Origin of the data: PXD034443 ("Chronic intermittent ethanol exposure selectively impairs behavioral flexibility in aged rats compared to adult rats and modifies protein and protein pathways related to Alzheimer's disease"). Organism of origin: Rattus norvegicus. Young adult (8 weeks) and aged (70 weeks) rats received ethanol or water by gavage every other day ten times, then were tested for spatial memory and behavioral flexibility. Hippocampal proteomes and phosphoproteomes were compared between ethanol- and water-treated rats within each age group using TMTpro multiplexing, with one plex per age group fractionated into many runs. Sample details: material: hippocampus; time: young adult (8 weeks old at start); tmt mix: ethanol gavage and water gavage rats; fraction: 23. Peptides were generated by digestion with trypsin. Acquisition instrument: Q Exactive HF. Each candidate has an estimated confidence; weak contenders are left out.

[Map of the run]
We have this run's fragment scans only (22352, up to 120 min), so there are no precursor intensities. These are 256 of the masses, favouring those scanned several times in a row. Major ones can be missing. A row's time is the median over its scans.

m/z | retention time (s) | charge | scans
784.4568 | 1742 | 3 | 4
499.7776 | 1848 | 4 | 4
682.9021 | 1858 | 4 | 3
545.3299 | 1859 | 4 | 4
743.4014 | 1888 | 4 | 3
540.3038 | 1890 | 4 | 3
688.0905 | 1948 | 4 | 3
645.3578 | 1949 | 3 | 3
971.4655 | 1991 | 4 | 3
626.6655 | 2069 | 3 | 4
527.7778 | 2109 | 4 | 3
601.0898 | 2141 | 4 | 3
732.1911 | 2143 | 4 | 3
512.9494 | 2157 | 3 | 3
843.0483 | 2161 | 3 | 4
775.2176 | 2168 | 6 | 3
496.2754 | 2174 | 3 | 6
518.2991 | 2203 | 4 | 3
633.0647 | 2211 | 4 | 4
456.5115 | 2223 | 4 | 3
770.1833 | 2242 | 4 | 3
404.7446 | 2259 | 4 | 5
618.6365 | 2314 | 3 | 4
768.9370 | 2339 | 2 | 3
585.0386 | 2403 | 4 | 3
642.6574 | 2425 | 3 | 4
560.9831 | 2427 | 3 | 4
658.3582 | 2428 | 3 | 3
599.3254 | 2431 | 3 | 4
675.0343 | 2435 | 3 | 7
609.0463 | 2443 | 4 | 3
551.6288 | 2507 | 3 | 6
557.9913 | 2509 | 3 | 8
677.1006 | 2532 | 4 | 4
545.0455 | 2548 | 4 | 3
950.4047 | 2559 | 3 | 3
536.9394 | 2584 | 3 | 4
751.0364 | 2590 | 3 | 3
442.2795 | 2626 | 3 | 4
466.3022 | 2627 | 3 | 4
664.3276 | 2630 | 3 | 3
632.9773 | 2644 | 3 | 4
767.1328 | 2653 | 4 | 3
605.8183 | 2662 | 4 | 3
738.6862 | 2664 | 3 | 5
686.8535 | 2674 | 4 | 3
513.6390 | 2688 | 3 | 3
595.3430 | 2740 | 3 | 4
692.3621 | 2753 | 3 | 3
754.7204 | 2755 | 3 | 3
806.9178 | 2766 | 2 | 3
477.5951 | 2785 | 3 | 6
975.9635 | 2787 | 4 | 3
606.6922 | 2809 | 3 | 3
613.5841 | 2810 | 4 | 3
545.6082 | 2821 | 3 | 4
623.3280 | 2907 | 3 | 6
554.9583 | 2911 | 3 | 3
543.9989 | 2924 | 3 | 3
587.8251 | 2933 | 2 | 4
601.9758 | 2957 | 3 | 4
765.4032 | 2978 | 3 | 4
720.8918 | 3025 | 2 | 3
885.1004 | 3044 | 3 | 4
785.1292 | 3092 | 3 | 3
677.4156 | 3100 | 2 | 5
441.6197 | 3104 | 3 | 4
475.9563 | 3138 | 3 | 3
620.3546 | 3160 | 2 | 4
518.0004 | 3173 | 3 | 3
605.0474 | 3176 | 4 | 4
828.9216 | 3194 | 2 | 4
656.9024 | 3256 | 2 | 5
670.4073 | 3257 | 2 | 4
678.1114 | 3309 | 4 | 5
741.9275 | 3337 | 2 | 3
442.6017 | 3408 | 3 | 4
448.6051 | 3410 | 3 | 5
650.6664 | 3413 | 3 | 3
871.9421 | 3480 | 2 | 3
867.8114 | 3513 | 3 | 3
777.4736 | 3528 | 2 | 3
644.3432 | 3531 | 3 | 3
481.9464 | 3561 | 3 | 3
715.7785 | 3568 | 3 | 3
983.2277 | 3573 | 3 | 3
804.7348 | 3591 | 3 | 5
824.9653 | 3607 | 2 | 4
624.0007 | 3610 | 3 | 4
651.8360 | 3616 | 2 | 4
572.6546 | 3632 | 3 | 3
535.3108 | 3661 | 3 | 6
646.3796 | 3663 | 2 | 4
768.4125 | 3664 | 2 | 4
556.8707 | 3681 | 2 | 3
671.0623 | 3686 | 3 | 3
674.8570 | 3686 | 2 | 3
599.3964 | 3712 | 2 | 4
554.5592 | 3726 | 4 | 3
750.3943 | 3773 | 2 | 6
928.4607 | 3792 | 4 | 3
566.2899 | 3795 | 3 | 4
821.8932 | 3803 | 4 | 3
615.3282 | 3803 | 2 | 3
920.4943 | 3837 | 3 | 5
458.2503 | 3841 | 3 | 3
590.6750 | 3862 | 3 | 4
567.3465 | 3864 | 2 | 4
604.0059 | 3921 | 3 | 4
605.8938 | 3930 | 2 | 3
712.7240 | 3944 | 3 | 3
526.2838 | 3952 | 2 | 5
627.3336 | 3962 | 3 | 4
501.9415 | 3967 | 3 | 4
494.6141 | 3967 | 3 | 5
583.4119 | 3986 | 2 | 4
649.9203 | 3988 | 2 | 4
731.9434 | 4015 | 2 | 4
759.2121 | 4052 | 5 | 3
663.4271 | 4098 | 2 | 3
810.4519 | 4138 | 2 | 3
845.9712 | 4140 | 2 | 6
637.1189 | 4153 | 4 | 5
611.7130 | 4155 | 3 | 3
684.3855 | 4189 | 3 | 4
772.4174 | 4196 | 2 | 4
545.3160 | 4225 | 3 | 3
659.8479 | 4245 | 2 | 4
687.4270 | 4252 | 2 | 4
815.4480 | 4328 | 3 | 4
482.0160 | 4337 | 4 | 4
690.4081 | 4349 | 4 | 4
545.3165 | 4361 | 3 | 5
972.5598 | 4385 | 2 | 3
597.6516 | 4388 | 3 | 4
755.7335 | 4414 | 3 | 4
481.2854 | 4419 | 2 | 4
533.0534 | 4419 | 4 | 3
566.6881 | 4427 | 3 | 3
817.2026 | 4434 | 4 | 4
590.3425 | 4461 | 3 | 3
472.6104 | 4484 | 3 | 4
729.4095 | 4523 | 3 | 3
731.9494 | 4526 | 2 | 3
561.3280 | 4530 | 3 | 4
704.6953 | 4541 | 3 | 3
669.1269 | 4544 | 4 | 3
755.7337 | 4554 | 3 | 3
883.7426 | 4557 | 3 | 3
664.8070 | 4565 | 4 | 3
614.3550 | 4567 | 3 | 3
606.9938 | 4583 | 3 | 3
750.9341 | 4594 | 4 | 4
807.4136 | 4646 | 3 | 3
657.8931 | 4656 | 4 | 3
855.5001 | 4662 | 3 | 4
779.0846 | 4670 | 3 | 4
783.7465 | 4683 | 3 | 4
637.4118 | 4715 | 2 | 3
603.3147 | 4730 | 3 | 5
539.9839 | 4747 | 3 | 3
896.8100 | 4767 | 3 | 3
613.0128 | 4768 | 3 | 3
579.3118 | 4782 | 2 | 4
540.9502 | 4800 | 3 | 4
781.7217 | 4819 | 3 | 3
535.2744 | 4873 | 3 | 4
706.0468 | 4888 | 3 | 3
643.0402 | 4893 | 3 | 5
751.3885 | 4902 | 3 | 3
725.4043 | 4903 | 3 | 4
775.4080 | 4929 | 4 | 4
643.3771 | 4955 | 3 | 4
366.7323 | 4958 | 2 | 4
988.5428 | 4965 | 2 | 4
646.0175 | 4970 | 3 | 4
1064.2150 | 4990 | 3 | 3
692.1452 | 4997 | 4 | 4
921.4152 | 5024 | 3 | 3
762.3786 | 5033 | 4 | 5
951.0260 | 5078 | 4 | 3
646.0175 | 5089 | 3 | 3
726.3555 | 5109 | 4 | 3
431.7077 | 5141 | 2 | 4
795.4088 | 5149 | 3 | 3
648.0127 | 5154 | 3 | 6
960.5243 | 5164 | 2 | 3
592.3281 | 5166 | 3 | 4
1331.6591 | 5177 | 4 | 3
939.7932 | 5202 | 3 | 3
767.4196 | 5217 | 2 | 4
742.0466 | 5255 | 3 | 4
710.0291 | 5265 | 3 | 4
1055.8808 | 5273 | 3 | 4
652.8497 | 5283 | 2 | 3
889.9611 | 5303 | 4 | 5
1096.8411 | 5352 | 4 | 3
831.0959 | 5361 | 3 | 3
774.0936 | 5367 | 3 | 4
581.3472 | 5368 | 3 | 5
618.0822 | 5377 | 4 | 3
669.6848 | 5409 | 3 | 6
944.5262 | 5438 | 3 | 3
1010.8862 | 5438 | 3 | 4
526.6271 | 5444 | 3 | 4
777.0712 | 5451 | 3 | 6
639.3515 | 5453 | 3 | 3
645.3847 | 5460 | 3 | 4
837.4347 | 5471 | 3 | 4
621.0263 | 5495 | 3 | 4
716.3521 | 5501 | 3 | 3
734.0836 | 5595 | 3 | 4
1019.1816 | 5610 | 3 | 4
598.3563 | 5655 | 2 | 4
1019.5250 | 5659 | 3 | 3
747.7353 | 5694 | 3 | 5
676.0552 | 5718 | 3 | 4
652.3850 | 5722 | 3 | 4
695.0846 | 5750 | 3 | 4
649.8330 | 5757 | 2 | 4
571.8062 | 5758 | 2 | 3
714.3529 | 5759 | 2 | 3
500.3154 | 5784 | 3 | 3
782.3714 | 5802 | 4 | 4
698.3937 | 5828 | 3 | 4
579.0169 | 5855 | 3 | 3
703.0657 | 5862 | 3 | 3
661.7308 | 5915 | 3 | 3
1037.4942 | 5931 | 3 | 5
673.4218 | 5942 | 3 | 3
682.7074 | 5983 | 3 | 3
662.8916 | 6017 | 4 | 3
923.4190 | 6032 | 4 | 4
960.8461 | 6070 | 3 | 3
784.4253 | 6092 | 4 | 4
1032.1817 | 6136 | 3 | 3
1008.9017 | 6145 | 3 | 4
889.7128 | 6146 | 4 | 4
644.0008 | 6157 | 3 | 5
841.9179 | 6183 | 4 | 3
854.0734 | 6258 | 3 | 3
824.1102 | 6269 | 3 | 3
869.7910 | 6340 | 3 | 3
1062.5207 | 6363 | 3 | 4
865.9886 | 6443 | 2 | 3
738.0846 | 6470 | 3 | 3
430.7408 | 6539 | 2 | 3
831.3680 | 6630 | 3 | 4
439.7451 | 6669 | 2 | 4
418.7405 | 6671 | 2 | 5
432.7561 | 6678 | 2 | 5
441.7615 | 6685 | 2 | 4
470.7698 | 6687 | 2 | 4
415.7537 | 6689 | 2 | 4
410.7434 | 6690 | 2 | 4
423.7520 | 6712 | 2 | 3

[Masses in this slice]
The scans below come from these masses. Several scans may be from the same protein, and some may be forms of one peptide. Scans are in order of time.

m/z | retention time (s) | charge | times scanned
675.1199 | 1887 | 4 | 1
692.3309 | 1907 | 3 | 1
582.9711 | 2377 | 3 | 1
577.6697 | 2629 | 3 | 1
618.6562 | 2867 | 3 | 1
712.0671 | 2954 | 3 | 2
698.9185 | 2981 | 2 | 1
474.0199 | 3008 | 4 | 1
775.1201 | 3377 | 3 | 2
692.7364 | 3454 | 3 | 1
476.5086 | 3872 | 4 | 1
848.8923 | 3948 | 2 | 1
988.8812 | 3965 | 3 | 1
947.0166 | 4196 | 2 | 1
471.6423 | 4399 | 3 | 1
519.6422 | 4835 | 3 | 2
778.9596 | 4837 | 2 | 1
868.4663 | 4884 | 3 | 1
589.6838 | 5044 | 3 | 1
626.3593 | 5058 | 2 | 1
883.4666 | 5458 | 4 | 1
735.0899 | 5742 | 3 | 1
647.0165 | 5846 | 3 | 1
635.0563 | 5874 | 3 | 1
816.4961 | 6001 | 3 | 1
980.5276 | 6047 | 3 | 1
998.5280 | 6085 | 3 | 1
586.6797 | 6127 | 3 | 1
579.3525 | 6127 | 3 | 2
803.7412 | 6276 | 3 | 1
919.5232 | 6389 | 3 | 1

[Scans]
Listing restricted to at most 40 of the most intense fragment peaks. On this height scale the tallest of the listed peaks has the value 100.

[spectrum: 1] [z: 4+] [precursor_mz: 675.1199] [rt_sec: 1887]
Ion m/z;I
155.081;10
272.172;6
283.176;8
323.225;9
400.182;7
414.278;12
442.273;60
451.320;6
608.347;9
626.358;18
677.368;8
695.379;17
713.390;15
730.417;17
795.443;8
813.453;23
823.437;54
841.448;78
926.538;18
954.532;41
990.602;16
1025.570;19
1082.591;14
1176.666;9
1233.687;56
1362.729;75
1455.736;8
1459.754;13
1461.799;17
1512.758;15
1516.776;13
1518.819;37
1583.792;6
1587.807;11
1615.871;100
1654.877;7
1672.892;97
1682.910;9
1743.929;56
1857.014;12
Assignment: [TMTpro]-HPSSQLAGPGVEGGEGTQK[TMTpro]PR (99%)
Source protein: Proline-rich transmembrane protein 2 (Prrt2, D3ZFB6)
Marked peaks:
1615.87 → y13
1672.89 → y14
841.45 → b5
1362.73 → y10
442.27 → b1
1233.69 → y9
1743.93 → y15
823.44 → b5-H2O
954.53 → b6
1518.82 → y12
813.45 → a5
1025.57 → b7
926.54 → a6
626.36 → b3
1461.80 → y11
695.38 → b4-H2O
990.60 → y6
713.39 → b4
1082.59 → b8
1857.01 → y16
414.28 → a1
155.08 → internal GP
608.35 → b3-H2O
1176.67 → y8
1654.88 → y14-H2O
400.18 → internal PSSQ
272.17 → y2

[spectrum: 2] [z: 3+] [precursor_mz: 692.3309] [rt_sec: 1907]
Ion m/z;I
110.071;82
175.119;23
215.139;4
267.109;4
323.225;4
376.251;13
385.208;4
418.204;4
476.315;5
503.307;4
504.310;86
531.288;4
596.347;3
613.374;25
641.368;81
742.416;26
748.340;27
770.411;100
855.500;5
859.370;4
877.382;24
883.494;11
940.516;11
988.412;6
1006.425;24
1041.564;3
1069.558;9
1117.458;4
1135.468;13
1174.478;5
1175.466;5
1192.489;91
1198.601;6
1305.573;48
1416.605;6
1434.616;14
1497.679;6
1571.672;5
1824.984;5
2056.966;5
Assignment: [TMTpro]-AQHEIGEEEGC[Carbamidomethyl]LQDR (99%)
Source protein: Ankyrin repeat and LEM domain-containing protein 2 (Ankle2, Q7TP65)
Marked peaks:
770.41 → b4
1192.49 → y10
504.31 → b2
110.07 → immonium H
641.37 → b3
1305.57 → y11
748.34 → y6
742.42 → a4
613.37 → a3
1006.43 → y8
877.38 → y7
175.12 → y1
1434.62 → y12
1135.47 → y9
376.25 → b1
883.49 → b5
940.52 → b6
1069.56 → b7
1198.60 → b8
1416.61 → y12-H2O
988.41 → y8-H2O
855.50 → a5
1571.67 → y13
1174.48 → y10-H2O
1175.47 → y10-NH3
476.32 → a2
531.29 → y4
1117.46 → y9-H2O
267.11 → internal HE
859.37 → y7-H2O
418.20 → y3
1041.56 → a7

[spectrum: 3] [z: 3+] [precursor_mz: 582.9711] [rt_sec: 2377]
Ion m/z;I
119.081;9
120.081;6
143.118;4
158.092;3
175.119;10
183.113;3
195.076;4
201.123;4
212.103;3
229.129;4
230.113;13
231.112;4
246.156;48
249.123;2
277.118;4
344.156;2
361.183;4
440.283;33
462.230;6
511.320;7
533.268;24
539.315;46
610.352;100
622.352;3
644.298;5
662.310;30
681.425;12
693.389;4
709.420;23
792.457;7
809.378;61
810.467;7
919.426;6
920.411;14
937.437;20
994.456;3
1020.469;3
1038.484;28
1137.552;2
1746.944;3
Assignment: [TMTpro]-YAAVTQFEATDAR (99%)
Source protein: Aminopeptidase (Npepps, F1M9V7)
Marked peaks:
610.35 → b3
809.38 → y7
246.16 → y2
539.32 → b2
440.28 → a1
662.31 → y6
1038.48 → y9
533.27 → y5
709.42 → b4
937.44 → y8
920.41 → y8-NH3
230.11 → internal TQ
681.43 → a4
175.12 → y1
810.47 → b5
792.46 → b5-H2O
511.32 → a2
462.23 → y4
919.43 → y8-H2O
120.08 → immonium F
644.30 → y6-H2O
277.12 → internal FE
201.12 → internal VT
361.18 → y3
229.13 → y2-NH3
212.10 → internal TQ-H2O
183.11 → internal VT-H2O
1020.47 → y9-H2O
158.09 → y1-NH3
344.16 → y3-NH3
249.12 → internal FE-CO
1137.55 → y10

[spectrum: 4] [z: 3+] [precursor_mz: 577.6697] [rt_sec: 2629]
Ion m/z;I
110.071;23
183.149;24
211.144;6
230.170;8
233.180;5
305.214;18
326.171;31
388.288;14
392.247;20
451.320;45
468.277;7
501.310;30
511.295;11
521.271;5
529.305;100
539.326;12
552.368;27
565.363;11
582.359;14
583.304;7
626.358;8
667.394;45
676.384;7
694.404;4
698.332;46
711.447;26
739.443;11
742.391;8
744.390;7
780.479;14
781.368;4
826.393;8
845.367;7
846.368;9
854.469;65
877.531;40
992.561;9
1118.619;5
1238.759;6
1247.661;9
Assignment: [TMTpro]-SHPLDPIDTK[TMTpro] (99%)
Source protein: Glutamine--tRNA ligase (Qars1, Q66H61)
Marked peaks:
529.31 → b2
854.47 → b5
667.39 → y3
451.32 → y1
877.53 → y5
326.17 → internal PLD
501.31 → a2
552.37 → y2
711.45 → a4
183.15 → internal PL-CO
110.07 → immonium H
392.25 → b1
305.21 → tag ion
780.48 → y4
511.30 → b2-H2O
739.44 → b4
992.56 → y6
626.36 → b3
211.14 → internal PL

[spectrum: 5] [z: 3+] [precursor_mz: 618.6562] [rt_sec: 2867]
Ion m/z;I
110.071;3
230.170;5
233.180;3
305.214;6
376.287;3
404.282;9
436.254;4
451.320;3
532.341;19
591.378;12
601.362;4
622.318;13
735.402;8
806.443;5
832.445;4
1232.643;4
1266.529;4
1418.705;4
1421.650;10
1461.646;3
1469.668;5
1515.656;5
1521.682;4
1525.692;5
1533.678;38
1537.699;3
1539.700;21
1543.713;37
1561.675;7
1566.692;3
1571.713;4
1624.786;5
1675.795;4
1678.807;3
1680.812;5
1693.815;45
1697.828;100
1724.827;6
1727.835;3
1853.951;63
Assignment: [TMTpro]-MGELASESQGSK[TMTpro] plus a sodium ion in place of a proton (+21.982 Da), site not determined (40%)
Source protein: BAR/IMD domain-containing adapter protein 2 (Baiap2, Q6GMN2), if the peptide is right
Marked peaks:
1853.95 → precursor
622.32 → b3
735.40 → b4
305.21 → tag ion
806.44 → b5
1418.71 → y11
1232.64 → y9
436.25 → b1
451.32 → y1

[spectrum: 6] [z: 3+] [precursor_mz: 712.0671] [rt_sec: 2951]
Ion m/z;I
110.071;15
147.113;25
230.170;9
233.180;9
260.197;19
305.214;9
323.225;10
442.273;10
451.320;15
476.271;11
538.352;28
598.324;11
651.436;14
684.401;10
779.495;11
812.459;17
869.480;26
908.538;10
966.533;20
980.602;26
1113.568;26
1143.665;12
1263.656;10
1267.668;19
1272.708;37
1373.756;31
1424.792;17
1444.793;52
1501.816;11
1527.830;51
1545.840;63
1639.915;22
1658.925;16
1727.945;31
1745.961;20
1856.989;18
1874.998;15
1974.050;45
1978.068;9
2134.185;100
Assignment: [TMTpro]-HLEQGPM[Oxidation]IEQLSK[TMTpro] (99%)
Source protein: Large ribosomal subunit protein mL42 (Mrpl42, P0C2B9)
Marked peaks:
2134.19 → precursor
538.35 → y2
869.48 → b5
1113.57 → b7
966.53 → b6
812.46 → b4
110.07 → immonium H
451.32 → y1
651.44 → y3
779.50 → y4
442.27 → b1
908.54 → y5
684.40 → b3
305.21 → tag ion

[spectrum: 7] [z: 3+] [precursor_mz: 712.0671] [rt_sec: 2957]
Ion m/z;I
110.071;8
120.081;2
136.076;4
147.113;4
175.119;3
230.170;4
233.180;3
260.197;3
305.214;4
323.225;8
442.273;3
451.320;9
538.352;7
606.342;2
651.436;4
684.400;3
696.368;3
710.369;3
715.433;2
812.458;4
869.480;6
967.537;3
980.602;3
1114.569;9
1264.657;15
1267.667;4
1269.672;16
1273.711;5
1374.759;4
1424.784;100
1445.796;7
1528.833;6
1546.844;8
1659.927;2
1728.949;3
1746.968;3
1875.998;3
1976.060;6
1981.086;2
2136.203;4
The same precursor as scan 6 and at about the same time. Recurring here: that scan's b1, b3, b4, b5, y1, y2 and y3.
Assignment: [TMTpro]-HLEQGPM[Oxidation]IEQLSK[TMTpro] (99%)
Source protein: Large ribosomal subunit protein mL42 (Mrpl42, P0C2B9)
Marked peaks:
451.32 → y1
110.07 → immonium H
538.35 → y2
869.48 → b5
812.46 → b4
651.44 → y3
305.21 → tag ion
684.40 → b3
442.27 → b1

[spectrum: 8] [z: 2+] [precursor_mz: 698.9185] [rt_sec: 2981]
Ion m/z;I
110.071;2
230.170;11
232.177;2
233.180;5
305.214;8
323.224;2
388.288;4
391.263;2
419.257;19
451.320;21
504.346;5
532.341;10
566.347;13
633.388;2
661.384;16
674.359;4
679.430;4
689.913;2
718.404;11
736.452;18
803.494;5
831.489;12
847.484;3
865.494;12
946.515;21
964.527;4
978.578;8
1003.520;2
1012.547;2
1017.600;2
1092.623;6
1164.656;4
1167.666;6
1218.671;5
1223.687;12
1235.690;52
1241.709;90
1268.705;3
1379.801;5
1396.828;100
Assignment: [TMTpro]-NIEGIDK[TMTpro] (99%)
Source protein: Protein phosphatase 1 regulatory subunit 7 (Ppp1r7, Q5HZV9)
Marked peaks:
1396.83 → precursor
946.52 → b6
451.32 → y1
419.26 → b1
736.45 → y4
661.38 → b3
566.35 → y2
865.49 → y5
831.49 → b5
718.40 → b4
532.34 → b2
305.21 → tag ion
978.58 → y6
504.35 → a2
803.49 → a5
679.43 → y3
847.48 → y5-H2O
689.91 → precursor-H2O++
391.26 → a1
633.39 → a3

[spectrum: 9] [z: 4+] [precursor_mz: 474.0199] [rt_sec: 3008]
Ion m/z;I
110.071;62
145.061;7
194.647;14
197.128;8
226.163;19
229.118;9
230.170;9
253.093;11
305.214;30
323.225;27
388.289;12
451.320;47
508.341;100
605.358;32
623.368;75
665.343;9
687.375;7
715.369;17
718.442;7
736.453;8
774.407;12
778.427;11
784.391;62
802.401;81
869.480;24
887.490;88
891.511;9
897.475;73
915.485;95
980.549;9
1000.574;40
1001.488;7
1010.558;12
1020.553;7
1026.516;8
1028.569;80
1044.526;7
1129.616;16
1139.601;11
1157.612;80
Assignment: [TMTpro]-HDSASILELDGK[TMTpro] (99%)
Source protein: Phosphatidylinositol transfer protein, membrane-associated 2 (Pitpnm2, A0A8I6AUE0)
Marked peaks:
508.34 → y2
915.49 → b6
887.49 → a6
802.40 → b5
1157.61 → b8
1028.57 → b7
623.37 → y3
897.48 → b6-H2O
110.07 → immonium H
784.39 → b5-H2O
451.32 → y1
1000.57 → a7
605.36 → y3-H2O
305.21 → tag ion
226.16 → y1++
715.37 → b4
1129.62 → a8
774.41 → a5
1010.56 → b7-H2O
1139.60 → b8-H2O
229.12 → internal LD
736.45 → y4
718.44 → y4-H2O
687.38 → a4

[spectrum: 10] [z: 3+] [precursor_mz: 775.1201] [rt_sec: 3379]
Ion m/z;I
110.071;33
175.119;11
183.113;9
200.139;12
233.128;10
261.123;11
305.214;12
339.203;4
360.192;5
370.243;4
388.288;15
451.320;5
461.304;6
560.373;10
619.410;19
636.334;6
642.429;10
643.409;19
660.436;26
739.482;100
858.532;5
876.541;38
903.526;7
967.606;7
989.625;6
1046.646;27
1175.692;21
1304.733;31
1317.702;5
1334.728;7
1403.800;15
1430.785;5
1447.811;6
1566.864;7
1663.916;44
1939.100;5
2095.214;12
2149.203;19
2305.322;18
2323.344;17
Assignment: QVK[TMTpro]PYVEEGLHPQIIIR (99%)
Source protein: T-complex protein 1 subunit eta (Cct7, A0A8I6AR12)
Marked peaks:
739.48 → y6
1663.92 → y14
876.54 → y7
110.07 → immonium H
1304.73 → y11
1046.65 → y9
660.44 → b3
1175.69 → y10
643.41 → b3-NH3
2323.34 → precursor
1403.80 → y12
200.14 → a2
305.21 → tag ion
261.12 → internal PY
175.12 → y1
233.13 → internal PY-CO
642.43 → y5
903.53 → b5-NH3
1334.73 → b9
1566.86 → y13
989.63 → y8
1447.81 → b10
360.19 → internal PYV
1430.79 → b10-NH3
1317.70 → b9-NH3
339.20 → internal PQI
370.24 → y6++

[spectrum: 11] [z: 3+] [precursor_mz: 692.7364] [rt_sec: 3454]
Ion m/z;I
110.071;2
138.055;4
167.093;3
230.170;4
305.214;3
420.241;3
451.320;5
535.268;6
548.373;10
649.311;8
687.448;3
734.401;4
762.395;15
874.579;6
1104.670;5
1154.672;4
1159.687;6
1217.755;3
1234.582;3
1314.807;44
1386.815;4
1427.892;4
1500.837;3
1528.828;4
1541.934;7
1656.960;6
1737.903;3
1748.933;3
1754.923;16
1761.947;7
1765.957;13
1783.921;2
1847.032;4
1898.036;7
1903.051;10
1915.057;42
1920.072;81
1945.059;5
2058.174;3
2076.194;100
Assignment: [TMTpro]-DDNLPLTEAVRPK[TMTpro] (99%)
Source protein: Synapse-associated protein 1 (Syap1, A6K2N4)
Marked peaks:
2076.19 → precursor
1314.81 → y9
762.40 → b4
548.37 → y2
649.31 → b3
1541.93 → y11
874.58 → y5
1656.96 → y12
535.27 → b2
1104.67 → y7
451.32 → y1
1427.89 → y10
734.40 → a4
1528.83 → b11
687.45 → y3-NH3
305.21 → tag ion
1500.84 → a11
420.24 → b1
1217.76 → y8

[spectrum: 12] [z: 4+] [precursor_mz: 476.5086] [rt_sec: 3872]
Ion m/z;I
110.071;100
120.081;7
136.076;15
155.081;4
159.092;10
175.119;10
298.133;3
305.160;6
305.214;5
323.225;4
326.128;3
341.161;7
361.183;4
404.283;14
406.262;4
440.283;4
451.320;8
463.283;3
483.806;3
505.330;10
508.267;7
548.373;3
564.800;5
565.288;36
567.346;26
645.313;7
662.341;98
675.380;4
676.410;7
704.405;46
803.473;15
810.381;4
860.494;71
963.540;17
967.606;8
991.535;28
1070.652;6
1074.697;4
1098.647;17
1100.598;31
Assignment: [TMTpro]-VYHVGMHIPGWFR (99%)
Source protein: Phosphatidylinositol transfer protein, membrane-associated 2 (Pitpnm2, A0A8I6AUE0)
Marked peaks:
110.07 → immonium H
662.34 → y5
860.49 → b5
704.41 → b3
565.29 → y4
991.54 → b6
567.35 → b2
963.54 → a6
803.47 → b4
136.08 → immonium Y
404.28 → b1
159.09 → immonium W
175.12 → y1
508.27 → y3
120.08 → immonium F
645.31 → y5-NH3
676.41 → a3
341.16 → internal PGW
305.16 → y2-NH3
564.80 → b7++
305.21 → tag ion
155.08 → internal PG
326.13 → internal GMH

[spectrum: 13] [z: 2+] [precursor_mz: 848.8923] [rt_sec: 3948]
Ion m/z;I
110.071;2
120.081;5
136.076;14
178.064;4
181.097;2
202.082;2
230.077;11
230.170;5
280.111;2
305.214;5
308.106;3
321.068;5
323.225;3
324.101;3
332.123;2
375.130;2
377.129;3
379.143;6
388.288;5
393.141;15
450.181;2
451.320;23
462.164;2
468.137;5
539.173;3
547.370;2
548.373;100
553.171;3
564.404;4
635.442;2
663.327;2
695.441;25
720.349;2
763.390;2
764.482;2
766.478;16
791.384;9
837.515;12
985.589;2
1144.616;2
Assignment: NDYC[Carbamidomethyl]C[Carbamidomethyl]FAAFPK[TMTpro] (99%)
Source protein: Neural cell adhesion molecule L1-like protein (Chl1, M0RC17)
Marked peaks:
548.37 → y2
695.44 → y3
451.32 → y1
766.48 → y4
393.14 → b3
136.08 → immonium Y
837.52 → y5
230.08 → b2
379.14 → internal C[Carbamidomethyl]FA
120.08 → immonium F
305.21 → tag ion
321.07 → internal C[Carbamidomethyl]C[Carbamidomethyl]
468.14 → internal C[Carbamidomethyl]C[Carbamidomethyl]F
324.10 → internal YC[Carbamidomethyl]
553.17 → b4
539.17 → internal C[Carbamidomethyl]C[Carbamidomethyl]FA
308.11 → internal C[Carbamidomethyl]F
280.11 → internal C[Carbamidomethyl]F-CO
1144.62 → y7
202.08 → a2
375.13 → b3-H2O
450.18 → internal C[Carbamidomethyl]FAA

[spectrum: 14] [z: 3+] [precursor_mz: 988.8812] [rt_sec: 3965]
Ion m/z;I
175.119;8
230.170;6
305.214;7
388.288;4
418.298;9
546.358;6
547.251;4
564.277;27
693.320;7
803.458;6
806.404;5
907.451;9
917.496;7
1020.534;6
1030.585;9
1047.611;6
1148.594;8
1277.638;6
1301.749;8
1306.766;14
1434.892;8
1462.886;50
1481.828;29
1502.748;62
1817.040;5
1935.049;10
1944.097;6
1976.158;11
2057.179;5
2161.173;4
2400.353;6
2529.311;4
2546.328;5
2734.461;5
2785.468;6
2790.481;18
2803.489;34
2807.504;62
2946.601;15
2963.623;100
Assignment: [TMTpro]-LQQENLK[TMTpro]PQEQLTLEPYER (99%)
Source protein: RCG32973 (Fbll1, A6HDI9)
Marked peaks:
1502.75 → y12
1462.89 → b7
564.28 → y4
1935.05 → y13
418.30 → b1
907.45 → y7
1030.59 → b6
175.12 → y1
1148.59 → y9
1434.89 → a7
917.50 → b5
305.21 → tag ion
693.32 → y5
803.46 → b4
1020.53 → y8
546.36 → b2
1277.64 → y10
1817.04 → b10
806.40 → y6
2529.31 → y18-H2O
547.25 → y4-NH3

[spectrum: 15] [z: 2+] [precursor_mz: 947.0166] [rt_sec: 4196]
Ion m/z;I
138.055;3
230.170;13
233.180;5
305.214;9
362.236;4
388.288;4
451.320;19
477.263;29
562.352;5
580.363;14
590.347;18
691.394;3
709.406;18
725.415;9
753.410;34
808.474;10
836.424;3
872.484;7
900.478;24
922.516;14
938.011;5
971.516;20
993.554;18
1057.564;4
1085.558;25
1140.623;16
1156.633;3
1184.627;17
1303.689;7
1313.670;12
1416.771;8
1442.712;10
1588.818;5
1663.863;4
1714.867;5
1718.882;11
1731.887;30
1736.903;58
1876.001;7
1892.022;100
Assignment: [TMTpro]-GDLYFANVEEK[TMTpro] (99%)
Source protein: Neural cell adhesion molecule L1-like protein (Chl1, M0RC17)
Marked peaks:
753.41 → b4
477.26 → b2
1085.56 → b7
900.48 → b5
971.52 → b6
451.32 → y1
709.41 → y3
993.55 → y6
590.35 → b3
1184.63 → b8
1140.62 → y7
922.52 → y5
580.36 → y2
1313.67 → b9
808.47 → y4
1442.71 → b10
305.21 → tag ion
725.42 → a4
1416.77 → y9
872.48 → a5
1303.69 → y8
938.01 → precursor-H2O++
562.35 → a3
362.24 → b1
1057.56 → a7
1156.63 → a8
691.39 → y3-H2O

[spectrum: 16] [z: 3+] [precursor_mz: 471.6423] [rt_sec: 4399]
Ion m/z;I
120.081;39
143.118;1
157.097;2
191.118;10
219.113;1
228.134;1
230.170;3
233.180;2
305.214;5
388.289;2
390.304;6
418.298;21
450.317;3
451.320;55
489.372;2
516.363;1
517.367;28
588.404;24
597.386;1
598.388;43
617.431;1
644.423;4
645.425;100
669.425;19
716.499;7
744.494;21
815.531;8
Assignment: [TMTpro]-LVAGVAFK[TMTpro] (99%)
Source protein: T-complex protein 1 subunit eta (Cct7, A0A8I6AR12)
Marked peaks:
645.43 → b4
451.32 → y1
598.39 → y2
120.08 → immonium F
517.37 → b2
588.40 → b3
744.49 → b5
418.30 → b1
669.43 → y3
191.12 → internal AF-CO
815.53 → b6
716.50 → a5
390.30 → a1
305.21 → tag ion
489.37 → a2
157.10 → internal GV
219.11 → internal AF
617.43 → a4
228.13 → internal VAG

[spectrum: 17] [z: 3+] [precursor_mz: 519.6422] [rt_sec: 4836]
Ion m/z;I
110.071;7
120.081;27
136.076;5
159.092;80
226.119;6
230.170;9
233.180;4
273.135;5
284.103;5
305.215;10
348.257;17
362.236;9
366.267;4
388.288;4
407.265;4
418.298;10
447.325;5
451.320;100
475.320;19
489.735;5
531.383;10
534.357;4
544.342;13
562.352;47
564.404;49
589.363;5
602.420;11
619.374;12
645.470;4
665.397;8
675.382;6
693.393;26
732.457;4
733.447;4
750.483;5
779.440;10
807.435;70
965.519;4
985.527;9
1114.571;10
Assignment: [TMTpro]-GLSMNWLK[TMTpro] (99%)
Source protein: Mitochondrial coenzyme A transporter SLC25A42 (Slc25a42, P0C546)
Marked peaks:
451.32 → y1
159.09 → immonium W
807.44 → b5
564.40 → y2
562.35 → b3
693.39 → b4
475.32 → b2
544.34 → b3-H2O
779.44 → a5
305.22 → tag ion
362.24 → b1
665.40 → a4
675.38 → b4-H2O
750.48 → y3
447.33 → a2
534.36 → a3

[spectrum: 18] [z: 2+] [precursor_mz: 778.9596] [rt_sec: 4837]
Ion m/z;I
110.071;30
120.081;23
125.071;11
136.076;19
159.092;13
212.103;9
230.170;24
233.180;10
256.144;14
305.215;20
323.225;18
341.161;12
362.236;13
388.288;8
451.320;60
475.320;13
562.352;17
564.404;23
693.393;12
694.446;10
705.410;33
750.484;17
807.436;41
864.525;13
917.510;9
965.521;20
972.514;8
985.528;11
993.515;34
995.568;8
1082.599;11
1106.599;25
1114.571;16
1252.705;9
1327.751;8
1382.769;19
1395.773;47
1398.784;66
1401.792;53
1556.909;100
The same neutral mass as scan 17, in a different charge state and at about the same time. Recurring here: scan 17's b1, b2, b3, b4, b5, y1, y2 and y3.
Assignment: [TMTpro]-GLSMNWLK[TMTpro] (99%)
Source protein: Mitochondrial coenzyme A transporter SLC25A42 (Slc25a42, P0C546)
Marked peaks:
1556.91 → precursor
451.32 → y1
807.44 → b5
993.52 → b6
1106.60 → b7
564.40 → y2
305.22 → tag ion
965.52 → a6
750.48 → y3
562.35 → b3
475.32 → b2
362.24 → b1
159.09 → immonium W
864.53 → y4
693.39 → b4
1082.60 → y6
995.57 → y5

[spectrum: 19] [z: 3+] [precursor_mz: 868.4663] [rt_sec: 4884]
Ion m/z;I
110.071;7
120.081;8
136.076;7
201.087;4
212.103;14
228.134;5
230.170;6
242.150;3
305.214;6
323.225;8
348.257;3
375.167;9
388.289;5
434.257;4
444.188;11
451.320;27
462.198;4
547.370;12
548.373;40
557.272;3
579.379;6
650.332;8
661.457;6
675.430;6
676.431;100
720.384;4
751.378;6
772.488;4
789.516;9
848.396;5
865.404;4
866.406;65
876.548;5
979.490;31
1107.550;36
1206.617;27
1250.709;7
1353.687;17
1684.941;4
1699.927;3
Assignment: [TMTpro]-ETDTDIQVFPNYSIPQK[TMTpro] (99%)
Source protein: tRNA (guanine(27)-N(2))-dimethyltransferase (Trmt1l, Q496Z9)
Marked peaks:
676.43 → y3
866.41 → b5
1107.55 → b7
979.49 → b6
451.32 → y1
1206.62 → b8
1353.69 → b9
212.10 → internal PN
789.52 → y4
375.17 → internal PNY
120.08 → immonium F
650.33 → b3
1250.71 → y8
136.08 → immonium Y
305.21 → tag ion
579.38 → y2
751.38 → b4
848.40 → b5-H2O
876.55 → y5
228.13 → internal QV
462.20 → internal PNYS
434.26 → b1
772.49 → y4-NH3
242.15 → internal IQ

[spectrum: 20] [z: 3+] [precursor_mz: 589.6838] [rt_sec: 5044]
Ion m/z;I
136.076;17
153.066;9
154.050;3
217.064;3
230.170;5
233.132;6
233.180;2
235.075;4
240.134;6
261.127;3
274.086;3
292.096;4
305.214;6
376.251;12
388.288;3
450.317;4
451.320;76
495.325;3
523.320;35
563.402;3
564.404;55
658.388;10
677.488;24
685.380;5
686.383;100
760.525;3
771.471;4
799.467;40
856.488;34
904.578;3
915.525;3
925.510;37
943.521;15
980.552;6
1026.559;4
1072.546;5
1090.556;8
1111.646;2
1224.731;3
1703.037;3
Assignment: [TMTpro]-AFYLGSM[Oxidation]LIK[TMTpro] (99%)
Source protein: Ankyrin repeat and sterile alpha motif domain-containing protein 1B (Anks1b, P0C6S7)
Marked peaks:
686.38 → b3
451.32 → y1
564.40 → y2
799.47 → b4
925.51 → b6-H2O
523.32 → b2
856.49 → b5
677.49 → y3
136.08 → immonium Y
943.52 → b6
376.25 → b1
658.39 → a3
1090.56 → b7
233.13 → internal M[Oxidation]L-CO
305.21 → tag ion
1072.55 → b7-H2O
771.47 → a4
292.10 → internal GSM[Oxidation]
235.08 → internal SM[Oxidation]
1026.56 → b7-CH4SO
915.53 → a6
217.06 → internal SM[Oxidation]-H2O
274.09 → internal GSM[Oxidation]-H2O
760.53 → y4-CH4SO
495.33 → a2
261.13 → internal M[Oxidation]L
904.58 → y6-CH4SO

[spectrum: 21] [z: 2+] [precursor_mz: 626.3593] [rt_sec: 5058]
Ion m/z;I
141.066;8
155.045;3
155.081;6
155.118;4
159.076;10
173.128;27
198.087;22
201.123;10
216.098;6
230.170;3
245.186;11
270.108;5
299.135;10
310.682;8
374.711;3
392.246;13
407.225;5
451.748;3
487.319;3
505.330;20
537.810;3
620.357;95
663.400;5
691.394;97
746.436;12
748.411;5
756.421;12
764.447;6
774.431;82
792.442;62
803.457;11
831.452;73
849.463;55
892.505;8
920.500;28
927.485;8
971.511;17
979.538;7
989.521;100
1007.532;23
Assignment: [TMTpro]-SLDATGASIL (99%)
Source protein: Glutathione hydrolase 7 (Ggt7, Q99MZ4)
Marked peaks:
989.52 → b8-H2O
691.39 → b4
620.36 → b3
774.43 → b5-H2O
831.45 → b6-H2O
792.44 → b5
849.46 → b6
920.50 → b7
173.13 → internal SI-CO
1007.53 → b8
198.09 → internal GAS-H2O
505.33 → b2
392.25 → b1
245.19 → y2
201.12 → internal SI
159.08 → internal TG
892.51 → a7
141.07 → internal TG-H2O
979.54 → a8
764.45 → a5
216.10 → internal GAS
663.40 → a4
487.32 → b2-H2O

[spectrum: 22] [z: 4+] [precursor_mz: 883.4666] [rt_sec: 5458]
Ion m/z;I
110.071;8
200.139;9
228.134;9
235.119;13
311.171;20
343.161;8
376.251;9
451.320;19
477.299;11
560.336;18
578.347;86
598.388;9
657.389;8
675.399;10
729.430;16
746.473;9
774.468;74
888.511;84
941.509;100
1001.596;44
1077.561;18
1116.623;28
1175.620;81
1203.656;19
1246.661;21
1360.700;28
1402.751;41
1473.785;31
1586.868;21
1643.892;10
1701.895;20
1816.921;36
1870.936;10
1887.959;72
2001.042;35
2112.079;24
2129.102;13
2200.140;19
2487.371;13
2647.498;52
Assignment: [TMTpro]-ATTPVNIDSQAQLADDILNAPHPDMFK[TMTpro] (99%)
Source protein: Regulator of G-protein signaling 12 (Rgs12, O08774)
Marked peaks:
941.51 → y5
578.35 → b3
888.51 → b6
1175.62 → y7
774.47 → b5
1887.96 → y14
1001.60 → b7
1402.75 → b11
1816.92 → y13
2001.04 → y15
1473.79 → y10
1360.70 → y9
1116.62 → b8
2112.08 → y16-NH3
1586.87 → y11
1246.66 → y8
311.17 → internal PVN
1701.90 → y12
2200.14 → y17
1203.66 → b9
451.32 → y1
560.34 → b3-H2O
729.43 → y3
235.12 → internal PH
2129.10 → y16
477.30 → b2
1643.89 → b13
1870.94 → y14-NH3
675.40 → b4
376.25 → b1
598.39 → y2
228.13 → internal NI
746.47 → a5
200.14 → internal NI-CO
110.07 → immonium H
657.39 → b4-H2O
343.16 → internal NID

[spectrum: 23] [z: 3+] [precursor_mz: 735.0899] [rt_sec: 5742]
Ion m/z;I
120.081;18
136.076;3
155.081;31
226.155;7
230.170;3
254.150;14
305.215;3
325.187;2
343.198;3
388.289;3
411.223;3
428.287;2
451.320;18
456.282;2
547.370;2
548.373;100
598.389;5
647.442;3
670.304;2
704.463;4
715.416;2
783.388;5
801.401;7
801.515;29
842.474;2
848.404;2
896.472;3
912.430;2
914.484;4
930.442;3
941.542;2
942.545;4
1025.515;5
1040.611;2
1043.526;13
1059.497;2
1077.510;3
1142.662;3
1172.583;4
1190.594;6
Assignment: LGTAISEEIEFIVPGVPK[TMTpro] (99%)
Source protein: Neural cell adhesion molecule L1-like protein (Chl1, M0RC17)
Marked peaks:
548.37 → y2
155.08 → internal PG
801.52 → y5
120.08 → immonium F
451.32 → y1
254.15 → b3-H2O
1043.53 → b10
801.40 → b8
1190.59 → b11
783.39 → b8-H2O
1025.52 → b10-H2O
704.46 → y4
914.48 → b9
1172.58 → b11-H2O
305.22 → tag ion
896.47 → b9-H2O
343.20 → b4
647.44 → y3
456.28 → b5
325.19 → b4-H2O
428.29 → a5

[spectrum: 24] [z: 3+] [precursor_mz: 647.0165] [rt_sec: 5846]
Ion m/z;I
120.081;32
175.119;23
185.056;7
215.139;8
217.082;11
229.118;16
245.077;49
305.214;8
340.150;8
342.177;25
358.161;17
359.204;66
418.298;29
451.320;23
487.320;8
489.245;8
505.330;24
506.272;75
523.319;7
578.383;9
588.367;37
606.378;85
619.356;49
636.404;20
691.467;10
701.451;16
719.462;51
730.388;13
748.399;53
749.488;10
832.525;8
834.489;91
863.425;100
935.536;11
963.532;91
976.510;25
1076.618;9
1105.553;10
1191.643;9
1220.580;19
Assignment: [TMTpro]-LSTIDELDELFPSR (99%)
Source protein: SLIT and NTRK-like family, member 4 (Slitrk4, A0A8I6AET5)
Marked peaks:
863.43 → y7
963.53 → b6
834.49 → b5
606.38 → b3
506.27 → y4
359.20 → y3
748.40 → y6
719.46 → b4
619.36 → y5
245.08 → internal DE
588.37 → b3-H2O
120.08 → immonium F
418.30 → b1
342.18 → y3-NH3
976.51 → y8
505.33 → b2
175.12 → y1
1220.58 → y10
358.16 → internal IDE
229.12 → internal ID
701.45 → b4-H2O
730.39 → y6-H2O
217.08 → internal DE-CO
935.54 → a6
1105.55 → y9
691.47 → a4
1191.64 → b8
578.38 → a3
1076.62 → b7
487.32 → b2-H2O
305.21 → tag ion
489.25 → y4-NH3
215.14 → internal TI
340.15 → internal IDE-H2O

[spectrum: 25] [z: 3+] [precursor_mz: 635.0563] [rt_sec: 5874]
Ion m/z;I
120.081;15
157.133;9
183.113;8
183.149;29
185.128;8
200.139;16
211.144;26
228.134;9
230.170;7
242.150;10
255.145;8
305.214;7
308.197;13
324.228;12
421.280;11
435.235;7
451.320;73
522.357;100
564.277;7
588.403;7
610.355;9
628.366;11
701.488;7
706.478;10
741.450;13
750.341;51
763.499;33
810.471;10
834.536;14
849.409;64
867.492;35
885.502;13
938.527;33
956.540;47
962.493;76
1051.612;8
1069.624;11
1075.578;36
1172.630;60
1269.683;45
Assignment: QVLSSLLSGALAGALAK[TMTpro] (99%)
Source protein: Mitochondrial coenzyme A transporter SLC25A42 (Slc25a42, P0C546)
Marked peaks:
522.36 → y2
451.32 → y1
956.54 → b10
867.49 → b9-H2O
763.50 → y5
938.53 → b10-H2O
200.14 → a2
834.54 → y6
885.50 → b9
741.45 → b7
628.37 → b6
1069.62 → b11
242.15 → internal GAL
706.48 → y4
810.47 → b8-H2O
157.13 → internal AL-CO
228.13 → b2
610.36 → b6-H2O
185.13 → internal AL
1051.61 → b11-H2O
305.21 → tag ion

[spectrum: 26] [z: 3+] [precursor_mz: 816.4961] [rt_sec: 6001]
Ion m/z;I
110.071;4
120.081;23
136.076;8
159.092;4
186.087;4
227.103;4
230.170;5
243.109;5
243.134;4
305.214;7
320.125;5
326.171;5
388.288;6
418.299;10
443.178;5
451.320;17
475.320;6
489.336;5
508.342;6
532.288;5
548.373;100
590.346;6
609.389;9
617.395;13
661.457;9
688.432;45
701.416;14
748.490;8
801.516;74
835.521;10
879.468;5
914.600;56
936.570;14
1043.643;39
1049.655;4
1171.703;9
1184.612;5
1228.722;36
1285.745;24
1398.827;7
Assignment: [TMTpro]-LAQALLEQGGLLTSSLPK[TMTpro] (99%)
Source protein: Ankyrin repeat and LEM domain-containing protein 2 (Ankle2, Q7TP65)
Marked peaks:
548.37 → y2
801.52 → b5
914.60 → b6
688.43 → b4
1043.64 → b7
1228.72 → b9
1285.75 → b10
451.32 → y1
936.57 → y6
617.40 → b3
835.52 → y5
418.30 → b1
1171.70 → b8
661.46 → y3
748.49 → y4
305.21 → tag ion
1398.83 → b11
243.11 → internal QGG
489.34 → b2
243.13 → internal LE
1049.66 → y7
186.09 → internal QG

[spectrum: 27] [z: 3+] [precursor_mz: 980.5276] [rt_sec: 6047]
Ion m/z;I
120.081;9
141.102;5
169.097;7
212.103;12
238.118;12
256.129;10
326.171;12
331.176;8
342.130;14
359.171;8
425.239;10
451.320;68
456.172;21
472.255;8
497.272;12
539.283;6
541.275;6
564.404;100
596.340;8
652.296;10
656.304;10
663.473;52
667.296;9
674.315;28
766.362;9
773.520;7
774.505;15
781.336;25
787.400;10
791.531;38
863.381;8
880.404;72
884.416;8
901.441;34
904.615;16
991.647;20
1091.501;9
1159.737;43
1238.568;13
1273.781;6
Assignment: NPEDPVEVPGGFLSDLNPASLQVIK[TMTpro] (99%)
Source protein: Glutamine--tRNA ligase (Qars1, Q66H61)
Marked peaks:
564.40 → y2
880.40 → b8
451.32 → y1
663.47 → y3
1159.74 → y8
791.53 → y4
781.34 → b7
456.17 → b4
991.65 → y6
904.62 → y5
774.51 → y4-NH3
342.13 → internal PED
1238.57 → b12
212.10 → b2
326.17 → internal PVE
497.27 → internal PASLQ
238.12 → internal PAS-H2O
256.13 → internal PAS
425.24 → internal PVEV
652.30 → b6
667.30 → internal PEDPVE
120.08 → immonium F
1091.50 → b11
472.26 → internal PGGFL
863.38 → b8-NH3
359.17 → internal PGGF
596.34 → internal PASLQV
169.10 → internal PA
773.52 → y4-H2O
1273.78 → y9
141.10 → internal PA-CO

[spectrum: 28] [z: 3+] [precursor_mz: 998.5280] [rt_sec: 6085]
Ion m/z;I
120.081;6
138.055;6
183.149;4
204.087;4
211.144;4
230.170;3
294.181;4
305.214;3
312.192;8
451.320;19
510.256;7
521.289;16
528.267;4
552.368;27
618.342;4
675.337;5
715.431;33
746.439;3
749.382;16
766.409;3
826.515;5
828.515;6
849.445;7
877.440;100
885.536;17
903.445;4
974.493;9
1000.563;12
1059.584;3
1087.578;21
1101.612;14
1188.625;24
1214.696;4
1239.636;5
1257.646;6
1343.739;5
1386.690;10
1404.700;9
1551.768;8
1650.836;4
Assignment: [TMTpro]-SEPMQPLTSEFVELTDGLYTK[TMTpro] (99%)
Source protein: Polynucleotide 5'-hydroxyl-kinase NOL9 (Nol9, A0A8I5YBW7)
Marked peaks:
877.44 → b5
715.43 → y3
552.37 → y2
1188.63 → b8
1087.58 → b7
451.32 → y1
885.54 → y5
749.38 → b4
521.29 → b2
1101.61 → y7
1000.56 → y6
1386.69 → b10-H2O
1404.70 → b10
974.49 → b6
312.19 → internal PLT
1551.77 → b11
849.45 → a5
1257.65 → b9-H2O
828.52 → y4
120.08 → immonium F
675.34 → internal PLTSEF
1343.74 → y9
1214.70 → y8
528.27 → internal PLTSE
183.15 → internal PL-CO
294.18 → internal PLT-H2O
618.34 → b3
1650.84 → b12
211.14 → internal PL
1059.58 → a7
305.21 → tag ion

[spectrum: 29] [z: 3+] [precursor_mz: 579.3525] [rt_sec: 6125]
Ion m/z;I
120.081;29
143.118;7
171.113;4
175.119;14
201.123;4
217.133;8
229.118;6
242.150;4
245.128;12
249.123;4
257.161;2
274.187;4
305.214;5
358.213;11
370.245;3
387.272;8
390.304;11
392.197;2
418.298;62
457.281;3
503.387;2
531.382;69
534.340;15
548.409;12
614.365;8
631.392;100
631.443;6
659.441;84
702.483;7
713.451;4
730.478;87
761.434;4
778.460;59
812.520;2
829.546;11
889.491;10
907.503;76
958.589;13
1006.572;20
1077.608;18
Assignment: [TMTpro]-ILQAVEFPFLVR (99%)
Source protein: cAMP-dependent protein kinase catalytic subunit beta (Prkacb, P68182)
Marked peaks:
631.39 → y5
730.48 → b4
659.44 → b3
907.50 → y7
531.38 → b2
418.30 → b1
778.46 → y6
120.08 → immonium F
1006.57 → y8
1077.61 → y9
534.34 → y4
175.12 → y1
958.59 → b6
245.13 → internal FP
829.55 → b5
358.21 → internal PFL
390.30 → a1
889.49 → y7-H2O
387.27 → y3
217.13 → internal FP-CO
614.37 → y5-NH3
702.48 → a4
143.12 → internal AV-CO
631.44 → a3
229.12 → internal VE
305.21 → tag ion
242.15 → internal LQ
761.43 → y6-NH3
274.19 → y2
713.45 → b4-NH3
171.11 → internal AV
201.12 → internal VE-CO
457.28 → internal PFLV
370.25 → y3-NH3
257.16 → y2-NH3
812.52 → b5-NH3
503.39 → a2
392.20 → internal FPF

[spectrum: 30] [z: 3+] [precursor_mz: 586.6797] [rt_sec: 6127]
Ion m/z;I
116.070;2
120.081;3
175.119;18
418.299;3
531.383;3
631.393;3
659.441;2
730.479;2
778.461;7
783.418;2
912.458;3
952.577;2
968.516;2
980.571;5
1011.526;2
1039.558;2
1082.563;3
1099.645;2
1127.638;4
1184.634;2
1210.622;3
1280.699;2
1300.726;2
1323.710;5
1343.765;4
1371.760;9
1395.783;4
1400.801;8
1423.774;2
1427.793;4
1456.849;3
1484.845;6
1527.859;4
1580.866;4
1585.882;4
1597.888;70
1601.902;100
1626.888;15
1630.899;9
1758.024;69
Against scan 29, this peptide measures about 21.98 Da heavier. Recurring here: scan 29's b1, b2, b3, b4, y1, y5 and y6. Shifted by that mass: scan 29's b6 to 980.57.
Assignment: [TMTpro]-ILQAVEFPFLVR with a sodium ion in place of a proton (+21.982 Da) (unlocalised) (90%)
Source protein: cAMP-dependent protein kinase catalytic subunit beta (Prkacb, P68182)
Marked peaks:
1758.02 → precursor
175.12 → y1
1371.76 → b9
778.46 → y6
1484.85 → b10
980.57 → b6
1323.71 → y11-NH3
1127.64 → b7
1343.77 → a9
1210.62 → y10-NH3
418.30 → b1
120.08 → immonium F
912.46 → y7-NH3
1082.56 → y9-NH3
1456.85 → a10
531.38 → b2
631.39 → y5
730.48 → b4
1099.65 → a7
659.44 → b3
1011.53 → y8-NH3
952.58 → a6

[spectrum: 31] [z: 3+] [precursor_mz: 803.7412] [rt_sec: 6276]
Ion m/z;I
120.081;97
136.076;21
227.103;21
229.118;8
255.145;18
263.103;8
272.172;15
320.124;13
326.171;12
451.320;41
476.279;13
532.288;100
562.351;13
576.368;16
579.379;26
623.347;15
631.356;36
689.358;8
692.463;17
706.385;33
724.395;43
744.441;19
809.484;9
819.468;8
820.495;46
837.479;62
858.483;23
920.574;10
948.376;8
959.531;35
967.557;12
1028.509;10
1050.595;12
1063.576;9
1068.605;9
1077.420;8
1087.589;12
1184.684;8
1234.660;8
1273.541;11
Assignment: [TMTpro]-ITNWM[Oxidation]PDSMNFSDVK[TMTpro] (25%); alternatively [TMTpro]-ITNWMPDSM[Oxidation]NFSDVK[TMTpro] (15%)
Too few site-determining ions to place the modification firmly.
Source protein: Glypican 5 (Gpc5, A0ABK0LRH5), if the peptide is right
Marked peaks for the first candidate:
120.08 → immonium F
451.32 → y1
1063.58 → b6
819.47 → b4

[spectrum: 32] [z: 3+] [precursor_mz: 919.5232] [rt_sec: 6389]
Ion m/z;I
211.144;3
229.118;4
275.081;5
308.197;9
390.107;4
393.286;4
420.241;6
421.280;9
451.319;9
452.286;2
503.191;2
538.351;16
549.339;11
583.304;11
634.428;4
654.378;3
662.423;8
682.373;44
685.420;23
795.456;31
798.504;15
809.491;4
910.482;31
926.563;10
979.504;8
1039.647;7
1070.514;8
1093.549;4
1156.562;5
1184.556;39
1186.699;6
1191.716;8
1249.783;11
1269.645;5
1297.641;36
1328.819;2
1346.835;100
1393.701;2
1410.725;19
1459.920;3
Assignment: [TMTpro]-DYVLDC[Carbamidomethyl]NILPPLLQLFSK[TMTpro] (99%)
Source protein: Importin subunit alpha-5 (Kpna1, P83953)
Marked peaks:
1346.84 → y9
682.37 → b3
1184.56 → b7
1297.64 → b8
795.46 → b4
910.48 → b5
685.42 → y3
1410.73 → b9
538.35 → y2
798.50 → y4
549.34 → internal PPLLQ
583.30 → b2
1249.78 → y8
926.56 → y5
421.28 → internal ILPP
451.32 → y1
308.20 → internal LPP
1070.51 → b6
662.42 → internal PPLLQL
1039.65 → y6
420.24 → b1
1269.65 → a8
1156.56 → a7
275.08 → internal C[Carbamidomethyl]N
229.12 → internal LD
390.11 → internal DC[Carbamidomethyl]N
654.38 → a3
1459.92 → y10
211.14 → internal LP
1393.70 → b9-NH3
1328.82 → y9-H2O
452.29 → internal PLLQ
503.19 → internal LDC[Carbamidomethyl]N

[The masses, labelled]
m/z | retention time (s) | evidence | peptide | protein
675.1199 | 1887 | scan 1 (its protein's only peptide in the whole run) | [TMTpro]-HPSSQLAGPGVEGGEGTQK[TMTpro]PR | Prrt2 (rests on one peptide)
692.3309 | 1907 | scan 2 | [TMTpro]-AQHEIGEEEGC[Carbamidomethyl]LQDR | Ankle2
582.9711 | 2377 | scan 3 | [TMTpro]-YAAVTQFEATDAR | Npepps
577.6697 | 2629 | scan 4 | [TMTpro]-SHPLDPIDTK[TMTpro] | Qars1
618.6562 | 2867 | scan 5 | [TMTpro]-MGELASESQGSK[TMTpro] with a sodium ion in place of a proton (+21.982 Da) (unlocalised) (only a guess) | Baiap2, if the peptide is right
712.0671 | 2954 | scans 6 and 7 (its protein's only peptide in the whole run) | [TMTpro]-HLEQGPM[Oxidation]IEQLSK[TMTpro] | Mrpl42 (rests on one peptide)
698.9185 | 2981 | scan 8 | [TMTpro]-NIEGIDK[TMTpro] | Ppp1r7
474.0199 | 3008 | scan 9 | [TMTpro]-HDSASILELDGK[TMTpro] | Pitpnm2
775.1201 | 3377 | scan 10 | QVK[TMTpro]PYVEEGLHPQIIIR | Cct7
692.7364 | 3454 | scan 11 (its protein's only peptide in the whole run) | [TMTpro]-DDNLPLTEAVRPK[TMTpro] | Syap1 (rests on one peptide)
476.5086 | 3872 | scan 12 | [TMTpro]-VYHVGMHIPGWFR | Pitpnm2
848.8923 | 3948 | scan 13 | NDYC[Carbamidomethyl]C[Carbamidomethyl]FAAFPK[TMTpro] | Chl1
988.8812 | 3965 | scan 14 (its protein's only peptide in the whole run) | [TMTpro]-LQQENLK[TMTpro]PQEQLTLEPYER | Fbll1 (rests on one peptide)
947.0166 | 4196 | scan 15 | [TMTpro]-GDLYFANVEEK[TMTpro] | Chl1
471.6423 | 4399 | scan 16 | [TMTpro]-LVAGVAFK[TMTpro] | Cct7
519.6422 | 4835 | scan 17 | [TMTpro]-GLSMNWLK[TMTpro] | Slc25a42
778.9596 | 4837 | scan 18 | [TMTpro]-GLSMNWLK[TMTpro] | Slc25a42
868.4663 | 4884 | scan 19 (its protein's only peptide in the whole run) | [TMTpro]-ETDTDIQVFPNYSIPQK[TMTpro] | Trmt1l (rests on one peptide)
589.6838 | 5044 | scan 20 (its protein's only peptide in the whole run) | [TMTpro]-AFYLGSM[Oxidation]LIK[TMTpro] | Anks1b (rests on one peptide)
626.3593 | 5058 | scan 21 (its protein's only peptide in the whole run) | [TMTpro]-SLDATGASIL | Ggt7 (rests on one peptide)
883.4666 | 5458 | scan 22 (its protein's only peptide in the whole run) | [TMTpro]-ATTPVNIDSQAQLADDILNAPHPDMFK[TMTpro] | Rgs12 (rests on one peptide)
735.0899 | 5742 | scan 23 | LGTAISEEIEFIVPGVPK[TMTpro] | Chl1
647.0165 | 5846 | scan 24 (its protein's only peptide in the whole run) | [TMTpro]-LSTIDELDELFPSR | Slitrk4 (rests on one peptide)
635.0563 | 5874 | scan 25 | QVLSSLLSGALAGALAK[TMTpro] | Slc25a42
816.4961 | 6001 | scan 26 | [TMTpro]-LAQALLEQGGLLTSSLPK[TMTpro] | Ankle2
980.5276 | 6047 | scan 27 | NPEDPVEVPGGFLSDLNPASLQVIK[TMTpro] | Qars1
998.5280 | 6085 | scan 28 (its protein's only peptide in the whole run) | [TMTpro]-SEPMQPLTSEFVELTDGLYTK[TMTpro] | Nol9 (rests on one peptide)
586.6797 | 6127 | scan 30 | [TMTpro]-ILQAVEFPFLVR and a sodium ion in place of a proton (+21.982 Da), position not fixed by the fragments | Prkacb
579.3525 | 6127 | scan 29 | [TMTpro]-ILQAVEFPFLVR | Prkacb
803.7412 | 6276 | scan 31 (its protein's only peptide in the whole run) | [TMTpro]-ITNWM[Oxidation]PDSMNFSDVK[TMTpro] (only a guess) | Gpc5, if the peptide is right (rests on one peptide)
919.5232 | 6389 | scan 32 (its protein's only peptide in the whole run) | [TMTpro]-DYVLDC[Carbamidomethyl]NILPPLLQLFSK[TMTpro] | Kpna1 (rests on one peptide)

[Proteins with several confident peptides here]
- Scans 2 and 26: 2 peptides of Ankyrin repeat and LEM domain-containing protein 2 (Ankle2, Q7TP65). These scans cover residues 109-126 and 620-634 of its 964 residues.
- Scans 4 and 27: 2 peptides of Glutamine--tRNA ligase (Qars1, Q66H61). These scans cover residues 96-105 and 700-724 of its 775 residues.
- Scans 9 and 12: 2 peptides of Phosphatidylinositol transfer protein, membrane-associated 2 (Pitpnm2, A0A8I6AUE0). These scans cover residues 62-74 and 1000-1011 of its 1385 residues.
- Scans 10 and 16: 2 peptides of T-complex protein 1 subunit eta (Cct7, A0A8I6AR12). These scans cover residues 107-123 and 210-217 of its 544 residues.
- Scans 13, 15 and 23: 3 peptides of Neural cell adhesion molecule L1-like protein (Chl1, M0RC17). These scans cover residues 114-131, 185-195 and 199-209 of its 1224 residues.
- Scans 17, 18 and 25: 2 peptides of Mitochondrial coenzyme A transporter SLC25A42 (Slc25a42, P0C546). These scans cover residues 32-48 and 287-294 of its 318 residues.